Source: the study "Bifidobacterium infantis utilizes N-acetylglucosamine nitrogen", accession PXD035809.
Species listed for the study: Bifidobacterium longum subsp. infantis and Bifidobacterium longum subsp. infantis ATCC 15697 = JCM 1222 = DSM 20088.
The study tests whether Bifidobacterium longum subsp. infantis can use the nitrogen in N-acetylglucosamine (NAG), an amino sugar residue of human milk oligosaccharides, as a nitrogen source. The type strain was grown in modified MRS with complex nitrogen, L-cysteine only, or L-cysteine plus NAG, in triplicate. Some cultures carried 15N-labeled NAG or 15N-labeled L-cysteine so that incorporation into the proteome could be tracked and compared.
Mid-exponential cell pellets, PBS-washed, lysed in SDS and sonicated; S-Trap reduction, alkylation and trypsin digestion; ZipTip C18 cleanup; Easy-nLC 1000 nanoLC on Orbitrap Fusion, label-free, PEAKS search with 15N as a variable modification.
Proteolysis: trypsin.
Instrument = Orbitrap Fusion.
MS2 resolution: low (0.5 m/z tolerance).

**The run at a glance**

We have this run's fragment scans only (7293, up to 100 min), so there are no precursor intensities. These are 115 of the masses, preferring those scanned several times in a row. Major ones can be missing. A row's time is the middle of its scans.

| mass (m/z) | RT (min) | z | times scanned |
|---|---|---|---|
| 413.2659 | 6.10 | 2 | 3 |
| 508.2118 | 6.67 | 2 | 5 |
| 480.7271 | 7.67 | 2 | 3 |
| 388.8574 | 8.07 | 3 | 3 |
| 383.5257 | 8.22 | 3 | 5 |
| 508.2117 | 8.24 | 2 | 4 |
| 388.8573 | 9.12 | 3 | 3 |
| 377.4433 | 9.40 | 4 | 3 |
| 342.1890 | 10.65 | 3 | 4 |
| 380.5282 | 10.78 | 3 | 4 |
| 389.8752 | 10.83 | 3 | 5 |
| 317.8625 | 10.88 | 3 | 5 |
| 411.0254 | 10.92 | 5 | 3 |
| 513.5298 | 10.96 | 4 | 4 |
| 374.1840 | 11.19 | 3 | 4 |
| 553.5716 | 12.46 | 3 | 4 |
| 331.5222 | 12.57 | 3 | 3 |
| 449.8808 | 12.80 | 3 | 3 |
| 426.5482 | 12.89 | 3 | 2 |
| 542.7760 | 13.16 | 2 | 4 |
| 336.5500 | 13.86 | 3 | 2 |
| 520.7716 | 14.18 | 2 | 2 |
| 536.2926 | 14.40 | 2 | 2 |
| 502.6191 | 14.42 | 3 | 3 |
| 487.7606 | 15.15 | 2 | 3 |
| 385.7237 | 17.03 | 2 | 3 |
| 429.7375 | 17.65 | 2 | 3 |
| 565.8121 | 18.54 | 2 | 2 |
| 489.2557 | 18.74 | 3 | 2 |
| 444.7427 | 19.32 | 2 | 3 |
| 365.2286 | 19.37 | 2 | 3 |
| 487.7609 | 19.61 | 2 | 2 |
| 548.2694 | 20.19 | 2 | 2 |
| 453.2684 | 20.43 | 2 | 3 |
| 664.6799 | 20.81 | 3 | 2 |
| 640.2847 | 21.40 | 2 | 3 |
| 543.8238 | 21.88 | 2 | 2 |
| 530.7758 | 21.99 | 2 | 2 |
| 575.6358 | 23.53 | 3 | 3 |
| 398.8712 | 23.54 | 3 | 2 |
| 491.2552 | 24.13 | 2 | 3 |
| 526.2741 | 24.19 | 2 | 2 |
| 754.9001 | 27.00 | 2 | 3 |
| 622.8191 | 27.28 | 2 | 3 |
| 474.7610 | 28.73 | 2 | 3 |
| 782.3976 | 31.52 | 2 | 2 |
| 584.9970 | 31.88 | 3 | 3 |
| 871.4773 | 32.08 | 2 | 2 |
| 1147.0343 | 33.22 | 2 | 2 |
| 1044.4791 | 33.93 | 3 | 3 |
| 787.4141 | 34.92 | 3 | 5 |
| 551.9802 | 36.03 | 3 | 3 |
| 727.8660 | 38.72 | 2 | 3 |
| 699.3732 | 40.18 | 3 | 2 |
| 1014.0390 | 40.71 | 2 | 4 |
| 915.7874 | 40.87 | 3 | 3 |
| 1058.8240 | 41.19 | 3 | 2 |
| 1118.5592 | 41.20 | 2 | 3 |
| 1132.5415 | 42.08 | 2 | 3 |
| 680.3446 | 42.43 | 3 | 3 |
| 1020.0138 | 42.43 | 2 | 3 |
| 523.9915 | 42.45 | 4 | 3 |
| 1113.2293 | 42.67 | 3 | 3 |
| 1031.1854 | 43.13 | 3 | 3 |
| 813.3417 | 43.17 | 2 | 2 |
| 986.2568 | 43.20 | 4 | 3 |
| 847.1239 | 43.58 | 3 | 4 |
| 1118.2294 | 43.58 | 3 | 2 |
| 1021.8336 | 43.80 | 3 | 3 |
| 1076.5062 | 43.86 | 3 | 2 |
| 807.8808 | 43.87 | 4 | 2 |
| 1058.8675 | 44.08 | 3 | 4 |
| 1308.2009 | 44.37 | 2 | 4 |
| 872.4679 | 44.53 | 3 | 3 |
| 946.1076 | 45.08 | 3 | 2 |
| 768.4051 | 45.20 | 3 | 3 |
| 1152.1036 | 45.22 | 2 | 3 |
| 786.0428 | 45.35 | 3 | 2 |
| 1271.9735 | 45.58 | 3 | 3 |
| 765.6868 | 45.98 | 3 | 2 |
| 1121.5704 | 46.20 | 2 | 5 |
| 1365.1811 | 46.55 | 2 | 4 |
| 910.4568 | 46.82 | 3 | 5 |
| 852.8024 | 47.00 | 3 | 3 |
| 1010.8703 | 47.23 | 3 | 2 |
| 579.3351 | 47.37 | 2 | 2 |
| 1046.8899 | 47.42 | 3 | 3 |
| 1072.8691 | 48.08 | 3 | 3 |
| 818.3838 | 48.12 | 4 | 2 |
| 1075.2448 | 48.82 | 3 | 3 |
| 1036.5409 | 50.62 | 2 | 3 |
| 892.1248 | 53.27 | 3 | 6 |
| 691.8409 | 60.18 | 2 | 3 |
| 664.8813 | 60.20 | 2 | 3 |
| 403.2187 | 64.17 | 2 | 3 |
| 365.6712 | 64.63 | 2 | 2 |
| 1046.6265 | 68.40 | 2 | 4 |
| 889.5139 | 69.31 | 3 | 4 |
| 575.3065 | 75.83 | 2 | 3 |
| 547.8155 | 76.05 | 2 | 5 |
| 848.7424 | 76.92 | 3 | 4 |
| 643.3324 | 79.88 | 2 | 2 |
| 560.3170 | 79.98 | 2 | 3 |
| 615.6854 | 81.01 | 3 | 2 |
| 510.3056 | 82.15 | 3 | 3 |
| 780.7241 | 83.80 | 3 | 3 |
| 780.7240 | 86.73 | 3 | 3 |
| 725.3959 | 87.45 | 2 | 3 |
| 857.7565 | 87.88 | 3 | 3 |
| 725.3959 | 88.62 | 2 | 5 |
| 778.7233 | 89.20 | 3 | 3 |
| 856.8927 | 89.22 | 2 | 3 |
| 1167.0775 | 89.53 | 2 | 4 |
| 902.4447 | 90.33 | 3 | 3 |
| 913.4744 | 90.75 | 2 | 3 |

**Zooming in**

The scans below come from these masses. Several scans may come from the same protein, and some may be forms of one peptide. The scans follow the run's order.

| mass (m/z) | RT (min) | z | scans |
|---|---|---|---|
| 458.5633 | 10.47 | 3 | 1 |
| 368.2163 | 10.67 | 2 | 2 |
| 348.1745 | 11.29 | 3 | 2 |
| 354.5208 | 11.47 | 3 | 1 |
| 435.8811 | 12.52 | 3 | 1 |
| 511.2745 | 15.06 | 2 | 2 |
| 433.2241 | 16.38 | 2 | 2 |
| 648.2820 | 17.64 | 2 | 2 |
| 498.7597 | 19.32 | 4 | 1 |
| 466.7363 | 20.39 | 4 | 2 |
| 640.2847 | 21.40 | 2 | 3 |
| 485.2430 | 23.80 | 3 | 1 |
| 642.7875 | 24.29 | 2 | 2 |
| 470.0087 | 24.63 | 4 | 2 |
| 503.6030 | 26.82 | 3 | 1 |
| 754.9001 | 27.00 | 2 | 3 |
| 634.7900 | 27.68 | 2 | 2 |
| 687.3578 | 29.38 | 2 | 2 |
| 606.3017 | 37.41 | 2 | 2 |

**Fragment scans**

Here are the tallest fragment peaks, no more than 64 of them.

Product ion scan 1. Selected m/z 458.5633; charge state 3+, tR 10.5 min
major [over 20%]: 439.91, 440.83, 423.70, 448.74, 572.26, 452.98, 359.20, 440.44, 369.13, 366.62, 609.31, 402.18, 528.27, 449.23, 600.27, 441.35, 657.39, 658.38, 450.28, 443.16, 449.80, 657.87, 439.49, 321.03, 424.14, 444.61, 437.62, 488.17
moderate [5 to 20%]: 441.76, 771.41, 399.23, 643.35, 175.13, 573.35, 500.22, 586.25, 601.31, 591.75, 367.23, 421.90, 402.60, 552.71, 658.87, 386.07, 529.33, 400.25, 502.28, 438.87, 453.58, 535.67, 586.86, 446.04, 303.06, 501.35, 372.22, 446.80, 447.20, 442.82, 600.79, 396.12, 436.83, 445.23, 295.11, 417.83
Matched peaks: 175.13 is y1, 359.20 is y5(2+), 423.70 is y6(2+), 488.17 is y7(2+), 552.71 is y8(2+), 369.13 is y8(3+), 609.31 is y9(2+), 399.23 is b3, 528.27 is b4, 657.39 is b5, 535.67 is b8(2+), 600.27 is b9(2+) or y9-H2O(2+), 452.98 is precursor-H2O(3+), 529.33 is b4 13C
Match: RIEEEQERER
Confidence: 99%
Source protein: Uncharacterized protein (Blon_1143, B7GR03)

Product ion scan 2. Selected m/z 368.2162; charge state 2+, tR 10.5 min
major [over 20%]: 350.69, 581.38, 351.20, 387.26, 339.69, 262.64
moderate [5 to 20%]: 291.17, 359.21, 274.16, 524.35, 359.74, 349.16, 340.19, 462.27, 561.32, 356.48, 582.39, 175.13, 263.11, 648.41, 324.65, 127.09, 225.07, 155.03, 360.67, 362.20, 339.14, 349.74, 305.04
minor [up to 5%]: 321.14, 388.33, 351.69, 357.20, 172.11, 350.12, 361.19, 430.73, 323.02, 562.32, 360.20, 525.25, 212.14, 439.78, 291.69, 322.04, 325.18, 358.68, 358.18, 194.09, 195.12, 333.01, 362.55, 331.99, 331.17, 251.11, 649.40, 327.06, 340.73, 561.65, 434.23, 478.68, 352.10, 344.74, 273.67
Matched peaks: 175.13 is y1, 274.16 is y2, 387.26 is y3, 524.35 is y4, 262.64 is y4(2+), 581.38 is y5, 291.17 is y5(2+), 339.69 is y6(2+), 155.03 is b2, 212.14 is b3, 349.16 is b4, 462.27 is b5, 561.32 is b6, 194.09 is b3-H2O, 331.17 is b4-H2O, 127.09 is a2, 359.21 is precursor-H2O(2+), 388.33 is y3 13C, 525.25 is y4 13C, 582.39 is y5 13C
Match: GPGHIVR
Confidence: 99%
Source protein: Ketol-acid reductoisomerase (NADP(+)) 2 (ilvC2, Q8G6V1) (or a close relative)

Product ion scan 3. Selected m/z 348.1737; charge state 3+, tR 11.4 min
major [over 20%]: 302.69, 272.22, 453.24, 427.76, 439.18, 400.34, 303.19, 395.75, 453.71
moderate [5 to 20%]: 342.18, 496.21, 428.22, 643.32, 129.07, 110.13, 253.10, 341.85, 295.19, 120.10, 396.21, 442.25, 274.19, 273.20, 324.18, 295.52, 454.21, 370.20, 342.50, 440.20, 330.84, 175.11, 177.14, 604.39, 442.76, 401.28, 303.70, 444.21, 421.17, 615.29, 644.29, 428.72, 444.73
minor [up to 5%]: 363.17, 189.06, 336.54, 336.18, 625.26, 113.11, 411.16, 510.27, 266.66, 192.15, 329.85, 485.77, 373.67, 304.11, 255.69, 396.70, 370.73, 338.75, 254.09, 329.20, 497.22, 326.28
Matched peaks: 175.11 is y1, 272.22 is y2, 400.34 is y3, 274.19 is y4(2+), 604.39 is y5, 302.69 is y5(2+), 395.75 is y7(2+), 453.24 is y8(2+), 253.10 is b2, 439.18 is b4, 496.21 is b5, 643.32 is b6, 421.17 is b4-H2O, 625.26 is b6-H2O, 342.18 is precursor-H2O(3+), 110.13 is immonium H, 120.10 is immonium F, 401.28 is y3 13C, 440.20 is b4 13C, 497.22 is b5 13C, 644.29 is b6 13C
Match: HDGEGFKPR
Confidence: 99%
Source protein: Helicase (Blon_1866, B7GTN1)

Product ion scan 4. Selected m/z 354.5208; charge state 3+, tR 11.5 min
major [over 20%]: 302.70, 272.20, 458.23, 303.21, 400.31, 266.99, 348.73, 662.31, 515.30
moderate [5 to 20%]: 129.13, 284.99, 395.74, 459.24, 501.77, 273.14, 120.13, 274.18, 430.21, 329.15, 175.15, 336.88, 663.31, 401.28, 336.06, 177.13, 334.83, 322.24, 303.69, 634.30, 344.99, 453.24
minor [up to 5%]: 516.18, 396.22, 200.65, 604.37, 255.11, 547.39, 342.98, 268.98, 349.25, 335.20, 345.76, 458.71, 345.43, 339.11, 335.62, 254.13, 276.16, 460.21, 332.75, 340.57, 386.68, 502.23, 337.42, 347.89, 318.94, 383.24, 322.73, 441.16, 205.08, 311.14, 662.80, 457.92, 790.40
Matched peaks: 175.15 is y1, 400.31 is y3, 547.39 is y4, 604.37 is y5, 302.70 is y5(2+), 453.24 is y8(2+), 329.15 is b3, 458.23 is b4, 515.30 is b5, 662.31 is b6, 383.24 is y3-NH3, 311.14 is b3-H2O, 129.13 is a1, 272.20 is y2 or b2, 395.74 is y7(2+) or b7(2+), 348.73 is precursor-H2O(3+), 120.13 is immonium F, 401.28 is y3 13C, 516.18 is b5 13C
Match: RDGEGFKPR
Confidence: 99%
Source protein: Helicase (Blon_1866, B7GTN1)

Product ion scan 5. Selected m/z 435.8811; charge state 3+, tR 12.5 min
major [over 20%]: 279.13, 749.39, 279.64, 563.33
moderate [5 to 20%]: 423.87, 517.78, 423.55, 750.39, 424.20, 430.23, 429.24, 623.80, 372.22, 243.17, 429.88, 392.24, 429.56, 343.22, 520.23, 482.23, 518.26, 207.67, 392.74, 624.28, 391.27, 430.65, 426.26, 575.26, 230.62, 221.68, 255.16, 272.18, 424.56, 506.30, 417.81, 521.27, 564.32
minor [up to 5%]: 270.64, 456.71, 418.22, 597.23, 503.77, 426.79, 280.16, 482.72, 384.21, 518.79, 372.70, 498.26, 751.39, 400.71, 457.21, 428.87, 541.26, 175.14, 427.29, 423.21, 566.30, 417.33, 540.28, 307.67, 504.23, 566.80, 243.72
Matched peaks: 175.14 is y1, 272.18 is y2, 343.22 is y3, 506.30 is y4, 563.33 is y5, 749.39 is y7, 279.13 is b4(2+), 372.22 is b6(2+), 482.23 is b8(2+), 517.78 is b9(2+), 423.87 is y8-H2O(2+), 430.23 is precursor-H2O(3+), 564.32 is y5 13C, 750.39 is y7 13C
Match: RREDGEGYAPR
Confidence: 99%
Source protein: Helicase (Blon_1866, B7GTN1)

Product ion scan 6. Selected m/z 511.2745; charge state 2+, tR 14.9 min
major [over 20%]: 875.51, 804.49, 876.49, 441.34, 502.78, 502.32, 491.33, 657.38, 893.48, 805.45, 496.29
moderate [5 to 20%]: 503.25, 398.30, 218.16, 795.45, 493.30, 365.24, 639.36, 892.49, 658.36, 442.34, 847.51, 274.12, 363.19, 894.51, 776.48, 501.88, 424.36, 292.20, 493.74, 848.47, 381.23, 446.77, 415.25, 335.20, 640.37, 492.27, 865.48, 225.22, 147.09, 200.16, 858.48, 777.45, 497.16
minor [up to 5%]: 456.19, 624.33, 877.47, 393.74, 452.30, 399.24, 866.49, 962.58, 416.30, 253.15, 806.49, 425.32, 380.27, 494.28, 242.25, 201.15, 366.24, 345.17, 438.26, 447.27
Matched peaks: 147.09 is y1, 218.16 is y2, 365.24 is y3, 452.30 is y4, 624.33 is y6, 865.48 is y8, 398.30 is b3, 657.38 is b6, 804.49 is b7, 875.51 is b8, 200.16 is y2-H2O, 491.33 is y5-H2O, 424.36 is y8-H2O(2+), 253.15 is b2-NH3, 380.27 is b3-H2O, 381.23 is b3-NH3, 496.29 is b4-NH3, 639.36 is b6-H2O, 858.48 is b8-NH3, 242.25 is a2, 776.48 is a7, 847.51 is y8-H2O or a8, 502.32 is precursor-H2O(2+), 366.24 is y3 13C, 399.24 is b3 13C, 497.16 is b4-NH3 13C, 658.36 is b6 13C, 805.45 is b7 13C, 866.49 is y8 13C, 876.49 is b8 13C
Match: RIQDGSFAK
Confidence: 99%
Source protein: Ketol-acid reductoisomerase (NADP(+)) 2 (ilvC2, Q8G6V1) (or a close relative)

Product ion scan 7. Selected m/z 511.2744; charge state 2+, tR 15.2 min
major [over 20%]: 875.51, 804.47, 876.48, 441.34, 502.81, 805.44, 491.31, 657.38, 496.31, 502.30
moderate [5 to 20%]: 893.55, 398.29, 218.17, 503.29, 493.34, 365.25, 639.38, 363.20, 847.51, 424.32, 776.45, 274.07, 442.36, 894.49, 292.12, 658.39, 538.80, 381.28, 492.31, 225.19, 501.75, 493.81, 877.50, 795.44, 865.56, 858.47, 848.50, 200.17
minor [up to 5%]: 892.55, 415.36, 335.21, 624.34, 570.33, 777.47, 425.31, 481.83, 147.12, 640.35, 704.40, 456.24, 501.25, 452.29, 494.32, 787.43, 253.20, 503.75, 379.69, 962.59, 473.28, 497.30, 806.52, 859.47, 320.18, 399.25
Same precursor as scan 6 and at about the same time. Shared peaks include that scan's b7, b8, y1, y2, y3, y4, y6 and y8.
Matched peaks: 147.12 is y1, 218.17 is y2, 365.25 is y3, 452.29 is y4, 624.34 is y6, 865.56 is y8, 398.29 is b3, 570.33 is b5, 657.38 is b6, 804.47 is b7, 875.51 is b8, 200.17 is y2-H2O, 491.31 is y5-H2O, 424.32 is y8-H2O(2+), 253.20 is b2-NH3, 381.28 is b3-NH3, 496.31 is b4-NH3, 639.38 is b6-H2O, 787.43 is b7-NH3, 858.47 is b8-NH3, 776.45 is a7, 847.51 is y8-H2O or a8, 502.30 is precursor-H2O(2+), 399.25 is b3 13C, 497.30 is b4-NH3 13C, 658.39 is b6 13C, 805.44 is b7 13C, 859.47 is b8-NH3 13C, 876.48 is b8 13C
Match: RIQDGSFAK
Confidence: 99%
Source protein: Ketol-acid reductoisomerase (NADP(+)) 2 (ilvC2, Q8G6V1) (or a close relative)

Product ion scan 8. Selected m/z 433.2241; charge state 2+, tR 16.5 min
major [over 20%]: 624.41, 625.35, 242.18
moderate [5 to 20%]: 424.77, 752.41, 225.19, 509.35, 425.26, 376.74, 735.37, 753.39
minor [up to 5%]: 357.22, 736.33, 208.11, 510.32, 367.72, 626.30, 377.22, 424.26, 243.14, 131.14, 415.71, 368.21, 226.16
Matched peaks: 509.35 is y5, 624.41 is y6, 752.41 is y7, 376.74 is y7(2+), 242.18 is b2, 357.22 is b3, 735.37 is y7-NH3, 367.72 is y7-H2O(2+), 225.19 is b2-NH3, 424.26 is precursor-H2O(2+), 510.32 is y5 13C, 625.35 is y6 13C, 736.33 is y7-NH3 13C, 753.39 is y7 13C
Match: IQDGSFAK
Confidence: 99%
Source protein: Ketol-acid reductoisomerase (NADP(+)) 2 (ilvC2, Q8G6V1) (or a close relative)

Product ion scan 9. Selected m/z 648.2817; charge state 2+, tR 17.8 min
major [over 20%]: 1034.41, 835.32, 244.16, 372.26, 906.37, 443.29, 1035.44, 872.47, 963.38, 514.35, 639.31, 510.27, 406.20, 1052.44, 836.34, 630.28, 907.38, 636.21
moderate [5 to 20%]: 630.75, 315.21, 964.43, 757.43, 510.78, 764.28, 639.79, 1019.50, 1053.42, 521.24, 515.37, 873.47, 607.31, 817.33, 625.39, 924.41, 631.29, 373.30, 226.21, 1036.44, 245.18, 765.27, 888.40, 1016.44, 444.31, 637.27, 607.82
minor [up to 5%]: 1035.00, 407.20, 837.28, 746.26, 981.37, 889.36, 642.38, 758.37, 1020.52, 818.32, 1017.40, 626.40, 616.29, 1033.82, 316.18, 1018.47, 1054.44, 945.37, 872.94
Matched peaks: 244.16 is y2, 315.21 is y3, 372.26 is y4, 443.29 is y5, 514.35 is y6, 642.38 is y7, 757.43 is y8, 872.47 is y9, 1019.50 is y10, 510.27 is y10(2+), 924.41 is b8, 981.37 is b9, 1052.44 is b10, 226.21 is y2-H2O, 625.39 is y7-NH3, 406.20 is b3-H2O, 521.24 is b4-H2O, 636.21 is b5-H2O, 764.28 is b6-H2O, 835.32 is b7-H2O, 906.37 is b8-H2O, 963.38 is b9-H2O, 1034.41 is b10-H2O, 639.31 is precursor-H2O(2+), 373.30 is y4 13C, 444.31 is y5 13C, 515.37 is y6 13C, 626.40 is y7-NH3 13C, 637.27 is b5-H2O 13C, 758.37 is y8 13C, 964.43 is b9-H2O 13C, 1020.52 is y10 13C, 1053.42 is b10 13C
Match: EFM(+15.99)DDQAAGAPK
Confidence: 99%
Source protein: Ketol-acid reductoisomerase (NADP(+)) 2 (ilvC2, Q8G6V1)

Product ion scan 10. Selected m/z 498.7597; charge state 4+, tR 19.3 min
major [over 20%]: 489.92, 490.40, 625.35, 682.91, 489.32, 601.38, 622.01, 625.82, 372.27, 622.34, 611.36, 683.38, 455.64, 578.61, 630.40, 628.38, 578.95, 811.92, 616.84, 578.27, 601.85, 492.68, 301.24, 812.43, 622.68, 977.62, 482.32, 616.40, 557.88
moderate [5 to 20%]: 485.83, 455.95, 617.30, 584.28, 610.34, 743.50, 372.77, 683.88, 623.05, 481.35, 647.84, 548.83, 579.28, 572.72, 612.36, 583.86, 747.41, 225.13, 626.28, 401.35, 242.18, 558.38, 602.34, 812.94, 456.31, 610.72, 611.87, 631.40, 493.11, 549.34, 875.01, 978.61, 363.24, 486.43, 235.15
Matched peaks: 301.24 is y3, 630.40 is y6, 743.50 is y7, 977.62 is y9, 489.32 is y9(2+), 557.88 is y10(2+), 601.38 is y11(2+), 682.91 is y12(2+), 455.95 is y12(3+), 747.41 is y13(2+), 811.92 is y14(2+), 622.34 is y16(3+), 242.18 is b2, 628.38 is b5, 625.35 is b10(2+), 875.01 is b15(2+), 225.13 is b2-NH3, 481.35 is b4-H2O, 482.32 is b4-NH3, 372.27 is y10(3+) or y7(2+), 631.40 is y6 13C, 978.61 is y9 13C
Match: KLQEEYSHPHLETVGPK
Confidence: 99%
Source protein: Ketol-acid reductoisomerase (NADP(+)) 2 (ilvC2, Q8G6V1)

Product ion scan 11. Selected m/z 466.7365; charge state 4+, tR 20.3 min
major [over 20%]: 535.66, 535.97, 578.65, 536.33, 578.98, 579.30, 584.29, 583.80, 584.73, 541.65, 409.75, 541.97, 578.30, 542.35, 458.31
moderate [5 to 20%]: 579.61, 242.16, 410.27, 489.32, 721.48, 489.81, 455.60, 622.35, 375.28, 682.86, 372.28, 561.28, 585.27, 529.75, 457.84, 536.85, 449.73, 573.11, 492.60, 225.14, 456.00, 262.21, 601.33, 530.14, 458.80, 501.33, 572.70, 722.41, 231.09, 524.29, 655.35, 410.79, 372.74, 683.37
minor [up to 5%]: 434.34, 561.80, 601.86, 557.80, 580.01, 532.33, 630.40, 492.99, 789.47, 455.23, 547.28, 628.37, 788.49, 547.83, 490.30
Relative to scan 10, this peptide measures about 128.09 Da lighter. Recurring here: that scan's y6, y9(2+), y10(2+) and y11(2+). Shifted by that mass, divided by the ion's charge: that scan's b10(2+) to 561.28 (b9(2+) here).
Matched peaks: 501.33 is y5, 630.40 is y6, 489.32 is y9(2+), 557.80 is y10(2+), 601.33 is y11(2+), 541.97 is y14(3+), 584.29 is y15(3+), 242.16 is b2, 561.28 is b9(2+), 225.14 is b2-NH3, 372.28 is y7(2+) or y10(3+), 455.60 is b11(3+) or y12(3+)
Match: LQEEYSHPHLETVGPK
Confidence: 90%
Source protein: Ketol-acid reductoisomerase (NADP(+)) 2 (ilvC2, Q8G6V1)

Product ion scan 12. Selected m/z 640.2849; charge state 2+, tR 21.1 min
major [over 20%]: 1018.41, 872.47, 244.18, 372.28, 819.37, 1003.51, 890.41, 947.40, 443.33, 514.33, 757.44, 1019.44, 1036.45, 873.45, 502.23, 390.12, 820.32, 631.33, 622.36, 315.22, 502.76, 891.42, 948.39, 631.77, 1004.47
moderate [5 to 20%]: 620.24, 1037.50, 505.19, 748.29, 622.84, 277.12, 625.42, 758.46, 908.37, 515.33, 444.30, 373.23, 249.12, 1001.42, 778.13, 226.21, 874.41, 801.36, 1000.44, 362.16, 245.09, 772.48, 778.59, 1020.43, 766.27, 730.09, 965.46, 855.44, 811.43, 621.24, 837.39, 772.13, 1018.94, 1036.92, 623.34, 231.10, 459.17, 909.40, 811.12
Against scan 9, the neutral mass is about 15.99 Da lighter. Shared peaks include that scan's y2, y3, y4, y5, y6, y8 and y9. Shifted by that mass, divided by the ion's charge: that scan's b8 to 908.37, b9 to 965.46, b10 to 1036.45, y10 to 1003.51, y10(2+) to 502.23.
Matched peaks: 244.18 is y2, 315.22 is y3, 372.28 is y4, 443.33 is y5, 514.33 is y6, 757.44 is y8, 872.47 is y9, 1003.51 is y10, 502.23 is y10(2+), 277.12 is b2, 766.27 is b6, 837.39 is b7, 908.37 is b8, 965.46 is b9, 1036.45 is b10, 226.21 is y2-H2O, 625.42 is y7-NH3, 855.44 is y9-NH3, 390.12 is b3-H2O, 505.19 is b4-H2O, 620.24 is b5-H2O, 748.29 is b6-H2O, 819.37 is b7-H2O, 890.41 is b8-H2O, 947.40 is b9-H2O, 1018.41 is b10-H2O, 249.12 is a2, 631.33 is precursor-H2O(2+), 373.23 is y4 13C, 444.30 is y5 13C, 515.33 is y6 13C, 758.46 is y8 13C, 873.45 is y9 13C, 891.42 is b8-H2O 13C, 909.40 is b8 13C, 1004.47 is y10 13C
Match: EFMDDQAAGAPK
Confidence: 99%
Source protein: Ketol-acid reductoisomerase (NADP(+)) 2 (ilvC2, Q8G6V1)

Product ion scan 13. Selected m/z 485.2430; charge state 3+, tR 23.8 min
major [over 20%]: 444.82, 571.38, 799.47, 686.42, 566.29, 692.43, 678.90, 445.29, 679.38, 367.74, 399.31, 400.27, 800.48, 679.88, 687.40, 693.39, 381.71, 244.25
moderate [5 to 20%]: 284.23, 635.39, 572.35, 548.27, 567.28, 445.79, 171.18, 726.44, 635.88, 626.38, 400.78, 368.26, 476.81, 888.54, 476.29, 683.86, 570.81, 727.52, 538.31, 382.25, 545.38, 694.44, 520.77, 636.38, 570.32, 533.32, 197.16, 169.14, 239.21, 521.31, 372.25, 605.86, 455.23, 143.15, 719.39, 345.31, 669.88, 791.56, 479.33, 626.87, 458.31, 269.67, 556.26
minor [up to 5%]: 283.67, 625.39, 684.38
Matched peaks: 244.25 is y2, 545.38 is y5, 692.43 is y6, 791.56 is y7, 888.54 is y8, 444.82 is y8(2+), 635.39 is y11(2+), 678.90 is y12(2+), 566.29 is b5, 283.67 is b5(2+), 381.71 is b7(2+), 455.23 is b8(2+), 520.77 is b9(2+), 570.32 is b10(2+), 605.86 is b11(2+), 626.38 is y11-H2O(2+), 548.27 is b5-H2O, 538.31 is a5, 567.28 is b5 13C, 693.39 is y6 13C
Match: PSEDHPVFMVAPK
Confidence: 99%
Source protein: Ketol-acid reductoisomerase (NADP(+)) 2 (ilvC2, Q8G6V1) (or a close relative)

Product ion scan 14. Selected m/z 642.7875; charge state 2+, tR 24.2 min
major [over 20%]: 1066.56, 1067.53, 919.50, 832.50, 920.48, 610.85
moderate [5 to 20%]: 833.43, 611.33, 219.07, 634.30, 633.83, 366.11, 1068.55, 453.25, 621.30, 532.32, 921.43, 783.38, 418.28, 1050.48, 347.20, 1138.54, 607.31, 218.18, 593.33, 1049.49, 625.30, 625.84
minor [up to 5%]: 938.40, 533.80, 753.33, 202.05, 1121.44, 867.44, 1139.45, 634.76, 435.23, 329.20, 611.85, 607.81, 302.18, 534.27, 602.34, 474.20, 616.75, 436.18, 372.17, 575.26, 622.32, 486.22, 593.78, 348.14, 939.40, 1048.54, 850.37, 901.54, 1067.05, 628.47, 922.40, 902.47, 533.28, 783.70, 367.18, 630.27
Matched peaks: 218.18 is y2, 347.20 is y3, 418.28 is y4, 532.32 is y5, 832.50 is y7, 919.50 is y8, 1066.56 is y9, 533.80 is y9(2+), 607.31 is y10(2+), 219.07 is b2, 366.11 is b3, 453.25 is b4, 753.33 is b6, 867.44 is b7, 938.40 is b8, 1138.54 is b10, 329.20 is y3-H2O, 901.54 is y8-H2O, 1048.54 is y9-H2O, 435.23 is b4-H2O, 621.30 is b5-H2O, 850.37 is b7-NH3, 1050.48 is b9-NH3, 1121.44 is b10-NH3, 611.33 is a5, 633.83 is precursor-H2O(2+), 367.18 is b3 13C, 533.28 is y5 13C, 622.32 is b5-H2O 13C, 833.43 is y7 13C, 920.48 is y8 13C, 939.40 is b8 13C, 1139.45 is b10 13C
Match: AM(+15.99)FSWNNAEAK
Confidence: 99%
Source protein: Ketol-acid reductoisomerase (NADP(+)) 2 (ilvC2, Q8G6V1)

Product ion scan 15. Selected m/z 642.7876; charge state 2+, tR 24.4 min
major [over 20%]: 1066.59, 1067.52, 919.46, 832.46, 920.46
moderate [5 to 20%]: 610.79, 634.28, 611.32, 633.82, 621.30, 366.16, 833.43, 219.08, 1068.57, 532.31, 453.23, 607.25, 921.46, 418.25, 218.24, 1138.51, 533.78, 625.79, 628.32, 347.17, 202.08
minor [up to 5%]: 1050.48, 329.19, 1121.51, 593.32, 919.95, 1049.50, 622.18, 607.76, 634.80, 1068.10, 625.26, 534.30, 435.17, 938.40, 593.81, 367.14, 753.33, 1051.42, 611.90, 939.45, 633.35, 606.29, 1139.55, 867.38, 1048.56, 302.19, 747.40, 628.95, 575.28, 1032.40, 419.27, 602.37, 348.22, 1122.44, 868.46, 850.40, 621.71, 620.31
The same precursor as scan 14 and at about the same time. Recurring here: scan 14's y2, y3, y4, y5, y7, y8, y9 and y9(2+).
Matched peaks: 218.24 is y2, 347.17 is y3, 418.25 is y4, 532.31 is y5, 832.46 is y7, 919.46 is y8, 1066.59 is y9, 533.78 is y9(2+), 219.08 is b2, 366.16 is b3, 453.23 is b4, 753.33 is b6, 867.38 is b7, 938.40 is b8, 1138.51 is b10, 329.19 is y3-H2O, 628.32 is y6-H2O, 1048.56 is y9-H2O, 435.17 is b4-H2O, 621.30 is b5-H2O, 850.40 is b7-NH3, 1050.48 is b9-NH3, 1121.51 is b10-NH3, 611.32 is a5, 633.82 is precursor-H2O(2+), 367.14 is b3 13C, 419.27 is y4 13C, 833.43 is y7 13C, 1051.42 is b9-NH3 13C, 1122.44 is b10-NH3 13C, 1139.55 is b10 13C
Match: AM(+15.99)FSWNNAEAK
Confidence: 99%
Source protein: Ketol-acid reductoisomerase (NADP(+)) 2 (ilvC2, Q8G6V1)

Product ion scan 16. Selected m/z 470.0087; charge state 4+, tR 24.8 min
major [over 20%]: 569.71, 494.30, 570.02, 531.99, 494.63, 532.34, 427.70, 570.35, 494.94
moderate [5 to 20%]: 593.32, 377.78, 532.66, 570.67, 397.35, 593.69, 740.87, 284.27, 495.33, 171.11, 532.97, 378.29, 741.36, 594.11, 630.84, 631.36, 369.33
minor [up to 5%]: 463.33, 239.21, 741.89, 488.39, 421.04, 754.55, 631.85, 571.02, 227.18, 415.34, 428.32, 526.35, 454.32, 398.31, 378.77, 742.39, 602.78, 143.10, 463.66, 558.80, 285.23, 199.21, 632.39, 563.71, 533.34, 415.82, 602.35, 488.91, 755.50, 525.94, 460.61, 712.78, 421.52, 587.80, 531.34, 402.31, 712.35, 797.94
Matched peaks: 494.94 is y9(2+), 558.80 is y10(2+), 630.84 is y12(2+), 740.87 is y14(2+), 531.99 is y15(3+), 569.71 is y16(3+), 171.11 is b2, 284.27 is b3, 397.35 is b4, 454.32 is b5, 143.10 is a2, 593.32 is y11-H2O(2+) or y17(3+), 398.31 is b4 13C
Match: VAILGYGSQGHAHALNLR
Confidence: 70%
Could also be: VAIIGYGSQGHAHALNLR, 30%
Mass alone cannot separate the I and L versions.
Source protein: Ketol-acid reductoisomerase (NADP(+)) 2 (ilvC2, Q8G6V1) (or a close relative)

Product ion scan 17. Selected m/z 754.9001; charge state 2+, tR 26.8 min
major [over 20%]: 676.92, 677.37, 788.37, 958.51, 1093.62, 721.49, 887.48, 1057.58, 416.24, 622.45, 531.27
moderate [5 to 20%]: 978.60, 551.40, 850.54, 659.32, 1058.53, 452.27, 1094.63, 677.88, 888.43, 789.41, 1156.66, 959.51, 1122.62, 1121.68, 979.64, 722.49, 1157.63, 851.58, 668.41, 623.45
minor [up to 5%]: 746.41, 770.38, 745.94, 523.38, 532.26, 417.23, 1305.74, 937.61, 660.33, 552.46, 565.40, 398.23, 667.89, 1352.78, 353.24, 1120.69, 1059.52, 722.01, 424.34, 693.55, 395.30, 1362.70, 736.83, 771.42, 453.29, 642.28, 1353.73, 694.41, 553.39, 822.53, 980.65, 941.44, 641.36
Matched peaks: 416.24 is y4, 531.27 is y5, 659.32 is y6, 788.37 is y7, 887.48 is y8, 958.51 is y9, 1057.58 is y10, 1156.66 is y11, 1352.78 is y13, 676.92 is y13(2+), 353.24 is b4, 452.27 is b5, 551.40 is b6, 622.45 is b7, 721.49 is b8, 850.54 is b9, 978.60 is b10, 1093.62 is b11, 1305.74 is b13, 1362.70 is b14, 398.23 is y4-H2O, 641.36 is y6-H2O, 642.28 is y6-NH3, 770.38 is y7-H2O, 941.44 is y9-NH3, 667.89 is y13-H2O(2+), 424.34 is a5, 523.38 is a6, 693.55 is a8, 745.94 is precursor-H2O(2+), 417.23 is y4 13C, 453.29 is b5 13C, 532.26 is y5 13C, 552.46 is b6 13C, 623.45 is b7 13C, 660.33 is y6 13C, 789.41 is y7 13C, 851.58 is b9 13C, 888.43 is y8 13C, 959.51 is y9 13C, 979.64 is b10 13C, 1058.53 is y10 13C, 1094.63 is b11 13C, 1157.63 is y11 13C, 1353.73 is y13 13C
Match: GVPVVVAVEQDPDGK
Confidence: 99%
Source protein: Ketol-acid reductoisomerase (NADP(+)) 2 (ilvC2, Q8G6V1)

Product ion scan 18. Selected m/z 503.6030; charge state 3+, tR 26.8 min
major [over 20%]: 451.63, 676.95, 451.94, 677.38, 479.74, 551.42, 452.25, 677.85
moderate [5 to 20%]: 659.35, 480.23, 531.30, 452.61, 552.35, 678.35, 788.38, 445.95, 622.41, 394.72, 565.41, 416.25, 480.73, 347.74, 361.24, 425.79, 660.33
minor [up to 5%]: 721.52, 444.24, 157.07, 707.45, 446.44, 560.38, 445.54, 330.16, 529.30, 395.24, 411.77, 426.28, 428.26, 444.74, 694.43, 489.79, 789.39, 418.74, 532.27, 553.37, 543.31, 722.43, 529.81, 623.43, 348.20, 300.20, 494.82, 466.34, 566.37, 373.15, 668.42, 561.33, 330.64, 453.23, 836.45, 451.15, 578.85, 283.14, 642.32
The same neutral mass as scan 17, in a different charge state and at about the same time. The peaks in common include scan 17's b6, b7, b8, y4, y5, y6, y7 and y13(2+).
Matched peaks: 416.25 is y4, 531.30 is y5, 659.35 is y6, 788.38 is y7, 394.72 is y7(2+), 444.24 is y8(2+), 479.74 is y9(2+), 529.30 is y10(2+), 676.95 is y13(2+), 157.07 is b2, 452.25 is b5, 551.42 is b6, 622.41 is b7, 721.52 is b8, 361.24 is b8(2+), 425.79 is b9(2+), 489.79 is b10(2+), 532.27 is y5 13C, 552.35 is b6 13C, 623.43 is b7 13C, 660.33 is y6 13C, 722.43 is b8 13C, 789.39 is y7 13C
Match: GVPVVVAVEQDPDGK
Confidence: 99%
Source protein: Ketol-acid reductoisomerase (NADP(+)) 2 (ilvC2, Q8G6V1)

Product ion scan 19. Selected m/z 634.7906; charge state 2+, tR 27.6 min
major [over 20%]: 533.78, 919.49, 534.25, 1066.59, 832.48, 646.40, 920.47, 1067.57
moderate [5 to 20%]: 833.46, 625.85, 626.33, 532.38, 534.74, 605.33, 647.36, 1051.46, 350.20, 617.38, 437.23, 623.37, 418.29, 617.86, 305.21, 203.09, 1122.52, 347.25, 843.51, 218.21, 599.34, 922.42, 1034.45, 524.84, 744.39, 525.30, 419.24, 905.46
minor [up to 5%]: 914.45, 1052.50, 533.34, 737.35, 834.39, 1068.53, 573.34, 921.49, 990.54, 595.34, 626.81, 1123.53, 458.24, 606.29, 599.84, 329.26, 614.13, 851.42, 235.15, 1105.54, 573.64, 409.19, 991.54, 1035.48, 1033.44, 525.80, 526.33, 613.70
Compared with scan 14, this peptide measures about 15.99 Da lighter. The peaks in common include that scan's y2, y3, y4, y5, y7, y8, y9 and y9(2+). Shifted by that mass: that scan's b2 to 203.09, b3 to 350.20, b4 to 437.23, b6 to 737.35, b7 to 851.42.
Matched peaks: 218.21 is y2, 347.25 is y3, 418.29 is y4, 532.38 is y5, 646.40 is y6, 832.48 is y7, 919.49 is y8, 1066.59 is y9, 533.78 is y9(2+), 599.34 is y10(2+), 203.09 is b2, 350.20 is b3, 437.23 is b4, 623.37 is b5, 737.35 is b6, 851.42 is b7, 922.42 is b8, 1051.46 is b9, 1122.52 is b10, 329.26 is y3-H2O, 605.33 is b5-H2O, 905.46 is b8-NH3, 1033.44 is b9-H2O, 1034.45 is b9-NH3, 1105.54 is b10-NH3, 409.19 is a4, 595.34 is a5, 625.85 is precursor-H2O(2+), 533.34 is y5 13C, 606.29 is b5-H2O 13C, 647.36 is y6 13C, 833.46 is y7 13C, 920.47 is y8 13C, 1035.48 is b9-NH3 13C, 1052.50 is b9 13C, 1067.57 is y9 13C, 1123.53 is b10 13C
Match: AMFSWNNAEAK
Confidence: 99%
Source protein: Ketol-acid reductoisomerase (NADP(+)) 2 (ilvC2, Q8G6V1)

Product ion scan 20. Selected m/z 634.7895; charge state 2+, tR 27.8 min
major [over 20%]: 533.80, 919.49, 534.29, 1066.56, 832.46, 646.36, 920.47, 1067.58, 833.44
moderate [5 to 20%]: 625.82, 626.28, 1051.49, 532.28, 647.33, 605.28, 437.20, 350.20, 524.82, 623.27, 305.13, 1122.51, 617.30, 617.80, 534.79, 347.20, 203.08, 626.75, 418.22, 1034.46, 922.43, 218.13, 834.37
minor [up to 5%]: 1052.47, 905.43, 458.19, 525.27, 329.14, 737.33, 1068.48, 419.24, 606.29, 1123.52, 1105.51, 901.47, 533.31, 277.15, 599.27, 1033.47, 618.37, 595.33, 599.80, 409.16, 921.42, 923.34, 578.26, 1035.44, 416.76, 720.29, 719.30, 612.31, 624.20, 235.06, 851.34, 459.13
The same precursor as scan 19 and at about the same time. The peaks in common include that scan's y4, y5, y6, y7, y8, y9, y9(2+) and y10(2+).
Matched peaks: 218.13 is y2, 347.20 is y3, 418.22 is y4, 532.28 is y5, 646.36 is y6, 832.46 is y7, 919.49 is y8, 1066.56 is y9, 533.80 is y9(2+), 599.27 is y10(2+), 203.08 is b2, 350.20 is b3, 437.20 is b4, 623.27 is b5, 737.33 is b6, 851.34 is b7, 922.43 is b8, 1051.49 is b9, 1122.51 is b10, 329.14 is y3-H2O, 901.47 is y8-H2O, 605.28 is b5-H2O, 719.30 is b6-H2O, 720.29 is b6-NH3, 905.43 is b8-NH3, 1033.47 is b9-H2O, 1034.46 is b9-NH3, 1105.51 is b10-NH3, 409.16 is a4, 595.33 is a5, 625.82 is precursor-H2O(2+), 533.31 is y5 13C, 606.29 is b5-H2O 13C, 624.20 is b5 13C, 647.33 is y6 13C, 833.44 is y7 13C, 920.47 is y8 13C, 923.34 is b8 13C, 1035.44 is b9-NH3 13C, 1052.47 is b9 13C, 1067.58 is y9 13C, 1123.52 is b10 13C
Match: AMFSWNNAEAK
Confidence: 99%
Source protein: Ketol-acid reductoisomerase (NADP(+)) 2 (ilvC2, Q8G6V1)

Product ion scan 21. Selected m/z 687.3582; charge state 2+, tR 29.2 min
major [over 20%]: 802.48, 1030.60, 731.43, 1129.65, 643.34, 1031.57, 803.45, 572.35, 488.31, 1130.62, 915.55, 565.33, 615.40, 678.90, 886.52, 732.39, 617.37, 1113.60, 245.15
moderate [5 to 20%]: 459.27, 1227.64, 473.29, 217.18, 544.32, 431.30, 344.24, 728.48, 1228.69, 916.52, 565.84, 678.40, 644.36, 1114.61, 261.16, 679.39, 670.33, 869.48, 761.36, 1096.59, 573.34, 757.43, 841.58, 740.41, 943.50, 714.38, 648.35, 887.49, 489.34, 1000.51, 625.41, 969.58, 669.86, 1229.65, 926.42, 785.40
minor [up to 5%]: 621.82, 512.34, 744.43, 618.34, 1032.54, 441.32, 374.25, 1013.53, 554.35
Matched peaks: 261.16 is y2, 374.25 is y3, 431.30 is y4, 488.31 is y5, 617.37 is y6, 731.43 is y7, 802.48 is y8, 915.55 is y9, 1030.60 is y10, 1129.65 is y11, 565.33 is y11(2+), 621.82 is y12(2+), 245.15 is b2, 344.24 is b3, 459.27 is b4, 572.35 is b5, 643.34 is b6, 757.43 is b7, 886.52 is b8, 943.50 is b9, 1000.51 is b10, 1113.60 is b11, 1227.64 is b12, 714.38 is y7-NH3, 785.40 is y8-NH3, 1013.53 is y10-NH3, 441.32 is b4-H2O, 554.35 is b5-H2O, 625.41 is b6-H2O, 740.41 is b7-NH3, 869.48 is b8-NH3, 926.42 is b9-NH3, 1096.59 is b11-NH3, 217.18 is a2, 544.32 is a5, 615.40 is a6, 678.40 is precursor-H2O(2+), 489.34 is y5 13C, 573.34 is b5 13C, 618.34 is y6 13C, 644.36 is b6 13C, 732.39 is y7 13C, 803.45 is y8 13C, 887.49 is b8 13C, 916.52 is y9 13C, 1031.57 is y10 13C, 1114.61 is b11 13C, 1130.62 is y11 13C, 1228.69 is b12 13C
Match: MLVDLANEGGLNK
Confidence: 99%
Source protein: Ketol-acid reductoisomerase (NADP(+)) 2 (ilvC2, Q8G6V1)

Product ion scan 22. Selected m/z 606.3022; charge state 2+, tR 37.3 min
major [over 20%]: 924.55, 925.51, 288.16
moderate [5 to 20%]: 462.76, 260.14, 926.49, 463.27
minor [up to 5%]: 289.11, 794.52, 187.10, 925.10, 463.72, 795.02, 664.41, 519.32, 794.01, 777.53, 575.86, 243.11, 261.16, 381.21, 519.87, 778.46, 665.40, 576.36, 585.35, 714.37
Matched peaks: 381.21 is y3, 924.55 is y8, 462.76 is y8(2+), 288.16 is b2, 260.14 is a2
Match: TWPLC[+45.9877]LAYAK
Confidence: 90%
Source protein: Ketol-acid reductoisomerase (NADP(+)) 2 (ilvC2, Q8G6V1)

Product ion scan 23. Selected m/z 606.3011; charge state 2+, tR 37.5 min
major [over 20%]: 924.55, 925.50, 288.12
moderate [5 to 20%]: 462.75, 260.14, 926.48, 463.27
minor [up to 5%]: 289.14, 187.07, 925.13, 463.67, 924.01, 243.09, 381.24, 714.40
Same precursor as scan 22 and at about the same time. Shared peaks include scan 22's b2, y3, y8 and y8(2+).
Matched peaks: 381.24 is y3, 714.40 is y6, 924.55 is y8, 462.75 is y8(2+), 288.12 is b2, 260.14 is a2
Match: TWPLC[+45.9877]LAYAK
Confidence: 90%
Source protein: Ketol-acid reductoisomerase (NADP(+)) 2 (ilvC2, Q8G6V1)

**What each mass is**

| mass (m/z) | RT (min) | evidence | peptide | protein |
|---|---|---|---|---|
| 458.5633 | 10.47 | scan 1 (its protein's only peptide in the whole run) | RIEEEQERER | Uncharacterized protein (B7GR03) (rests on one peptide) |
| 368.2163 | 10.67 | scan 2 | GPGHIVR | ilvC2 (or a close relative) |
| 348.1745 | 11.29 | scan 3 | HDGEGFKPR | Helicase (B7GTN1) |
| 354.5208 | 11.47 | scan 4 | RDGEGFKPR | Helicase (B7GTN1) |
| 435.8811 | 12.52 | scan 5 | RREDGEGYAPR | Helicase (B7GTN1) |
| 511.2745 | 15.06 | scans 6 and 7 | RIQDGSFAK | ilvC2 (or a close relative) |
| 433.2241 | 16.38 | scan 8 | IQDGSFAK | ilvC2 (or a close relative) |
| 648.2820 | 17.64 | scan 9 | EFM(+15.99)DDQAAGAPK | ilvC2 |
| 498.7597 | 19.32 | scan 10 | KLQEEYSHPHLETVGPK | ilvC2 |
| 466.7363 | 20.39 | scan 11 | LQEEYSHPHLETVGPK | ilvC2 |
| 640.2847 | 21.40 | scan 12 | EFMDDQAAGAPK | ilvC2 |
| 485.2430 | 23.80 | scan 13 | PSEDHPVFMVAPK | ilvC2 (or a close relative) |
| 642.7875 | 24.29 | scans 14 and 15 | AM(+15.99)FSWNNAEAK | ilvC2 |
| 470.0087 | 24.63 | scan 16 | VAILGYGSQGHAHALNLR (I or L uncertain) | ilvC2 (or a close relative) |
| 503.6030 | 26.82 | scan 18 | GVPVVVAVEQDPDGK | ilvC2 |
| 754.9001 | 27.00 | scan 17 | GVPVVVAVEQDPDGK | ilvC2 |
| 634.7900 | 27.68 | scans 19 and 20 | AMFSWNNAEAK | ilvC2 |
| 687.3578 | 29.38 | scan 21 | MLVDLANEGGLNK | ilvC2 |
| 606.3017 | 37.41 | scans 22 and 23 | TWPLC[+45.9877]LAYAK | ilvC2 |

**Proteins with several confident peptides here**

- Scans 2, 6, 7, 8, 9, 10, 11, 12, 13, 14, 15, 16, 17, 18, 19, 20, 21, 22 and 23: 12 peptides of Ketol-acid reductoisomerase (NADP(+)) 2 (ilvC2, Q8G6V1). These scans cover residues 21-38, 120-139, 147-171, 235-247, 280-300, 303-319 and 322-332 of its 350 residues. 5 of the peptides could also come from a close relative.
- Scans 3, 4 and 5: 3 peptides of Helicase (Blon_1866, B7GTN1). These scans cover residues 44-63 and 94-102 of its 537 residues.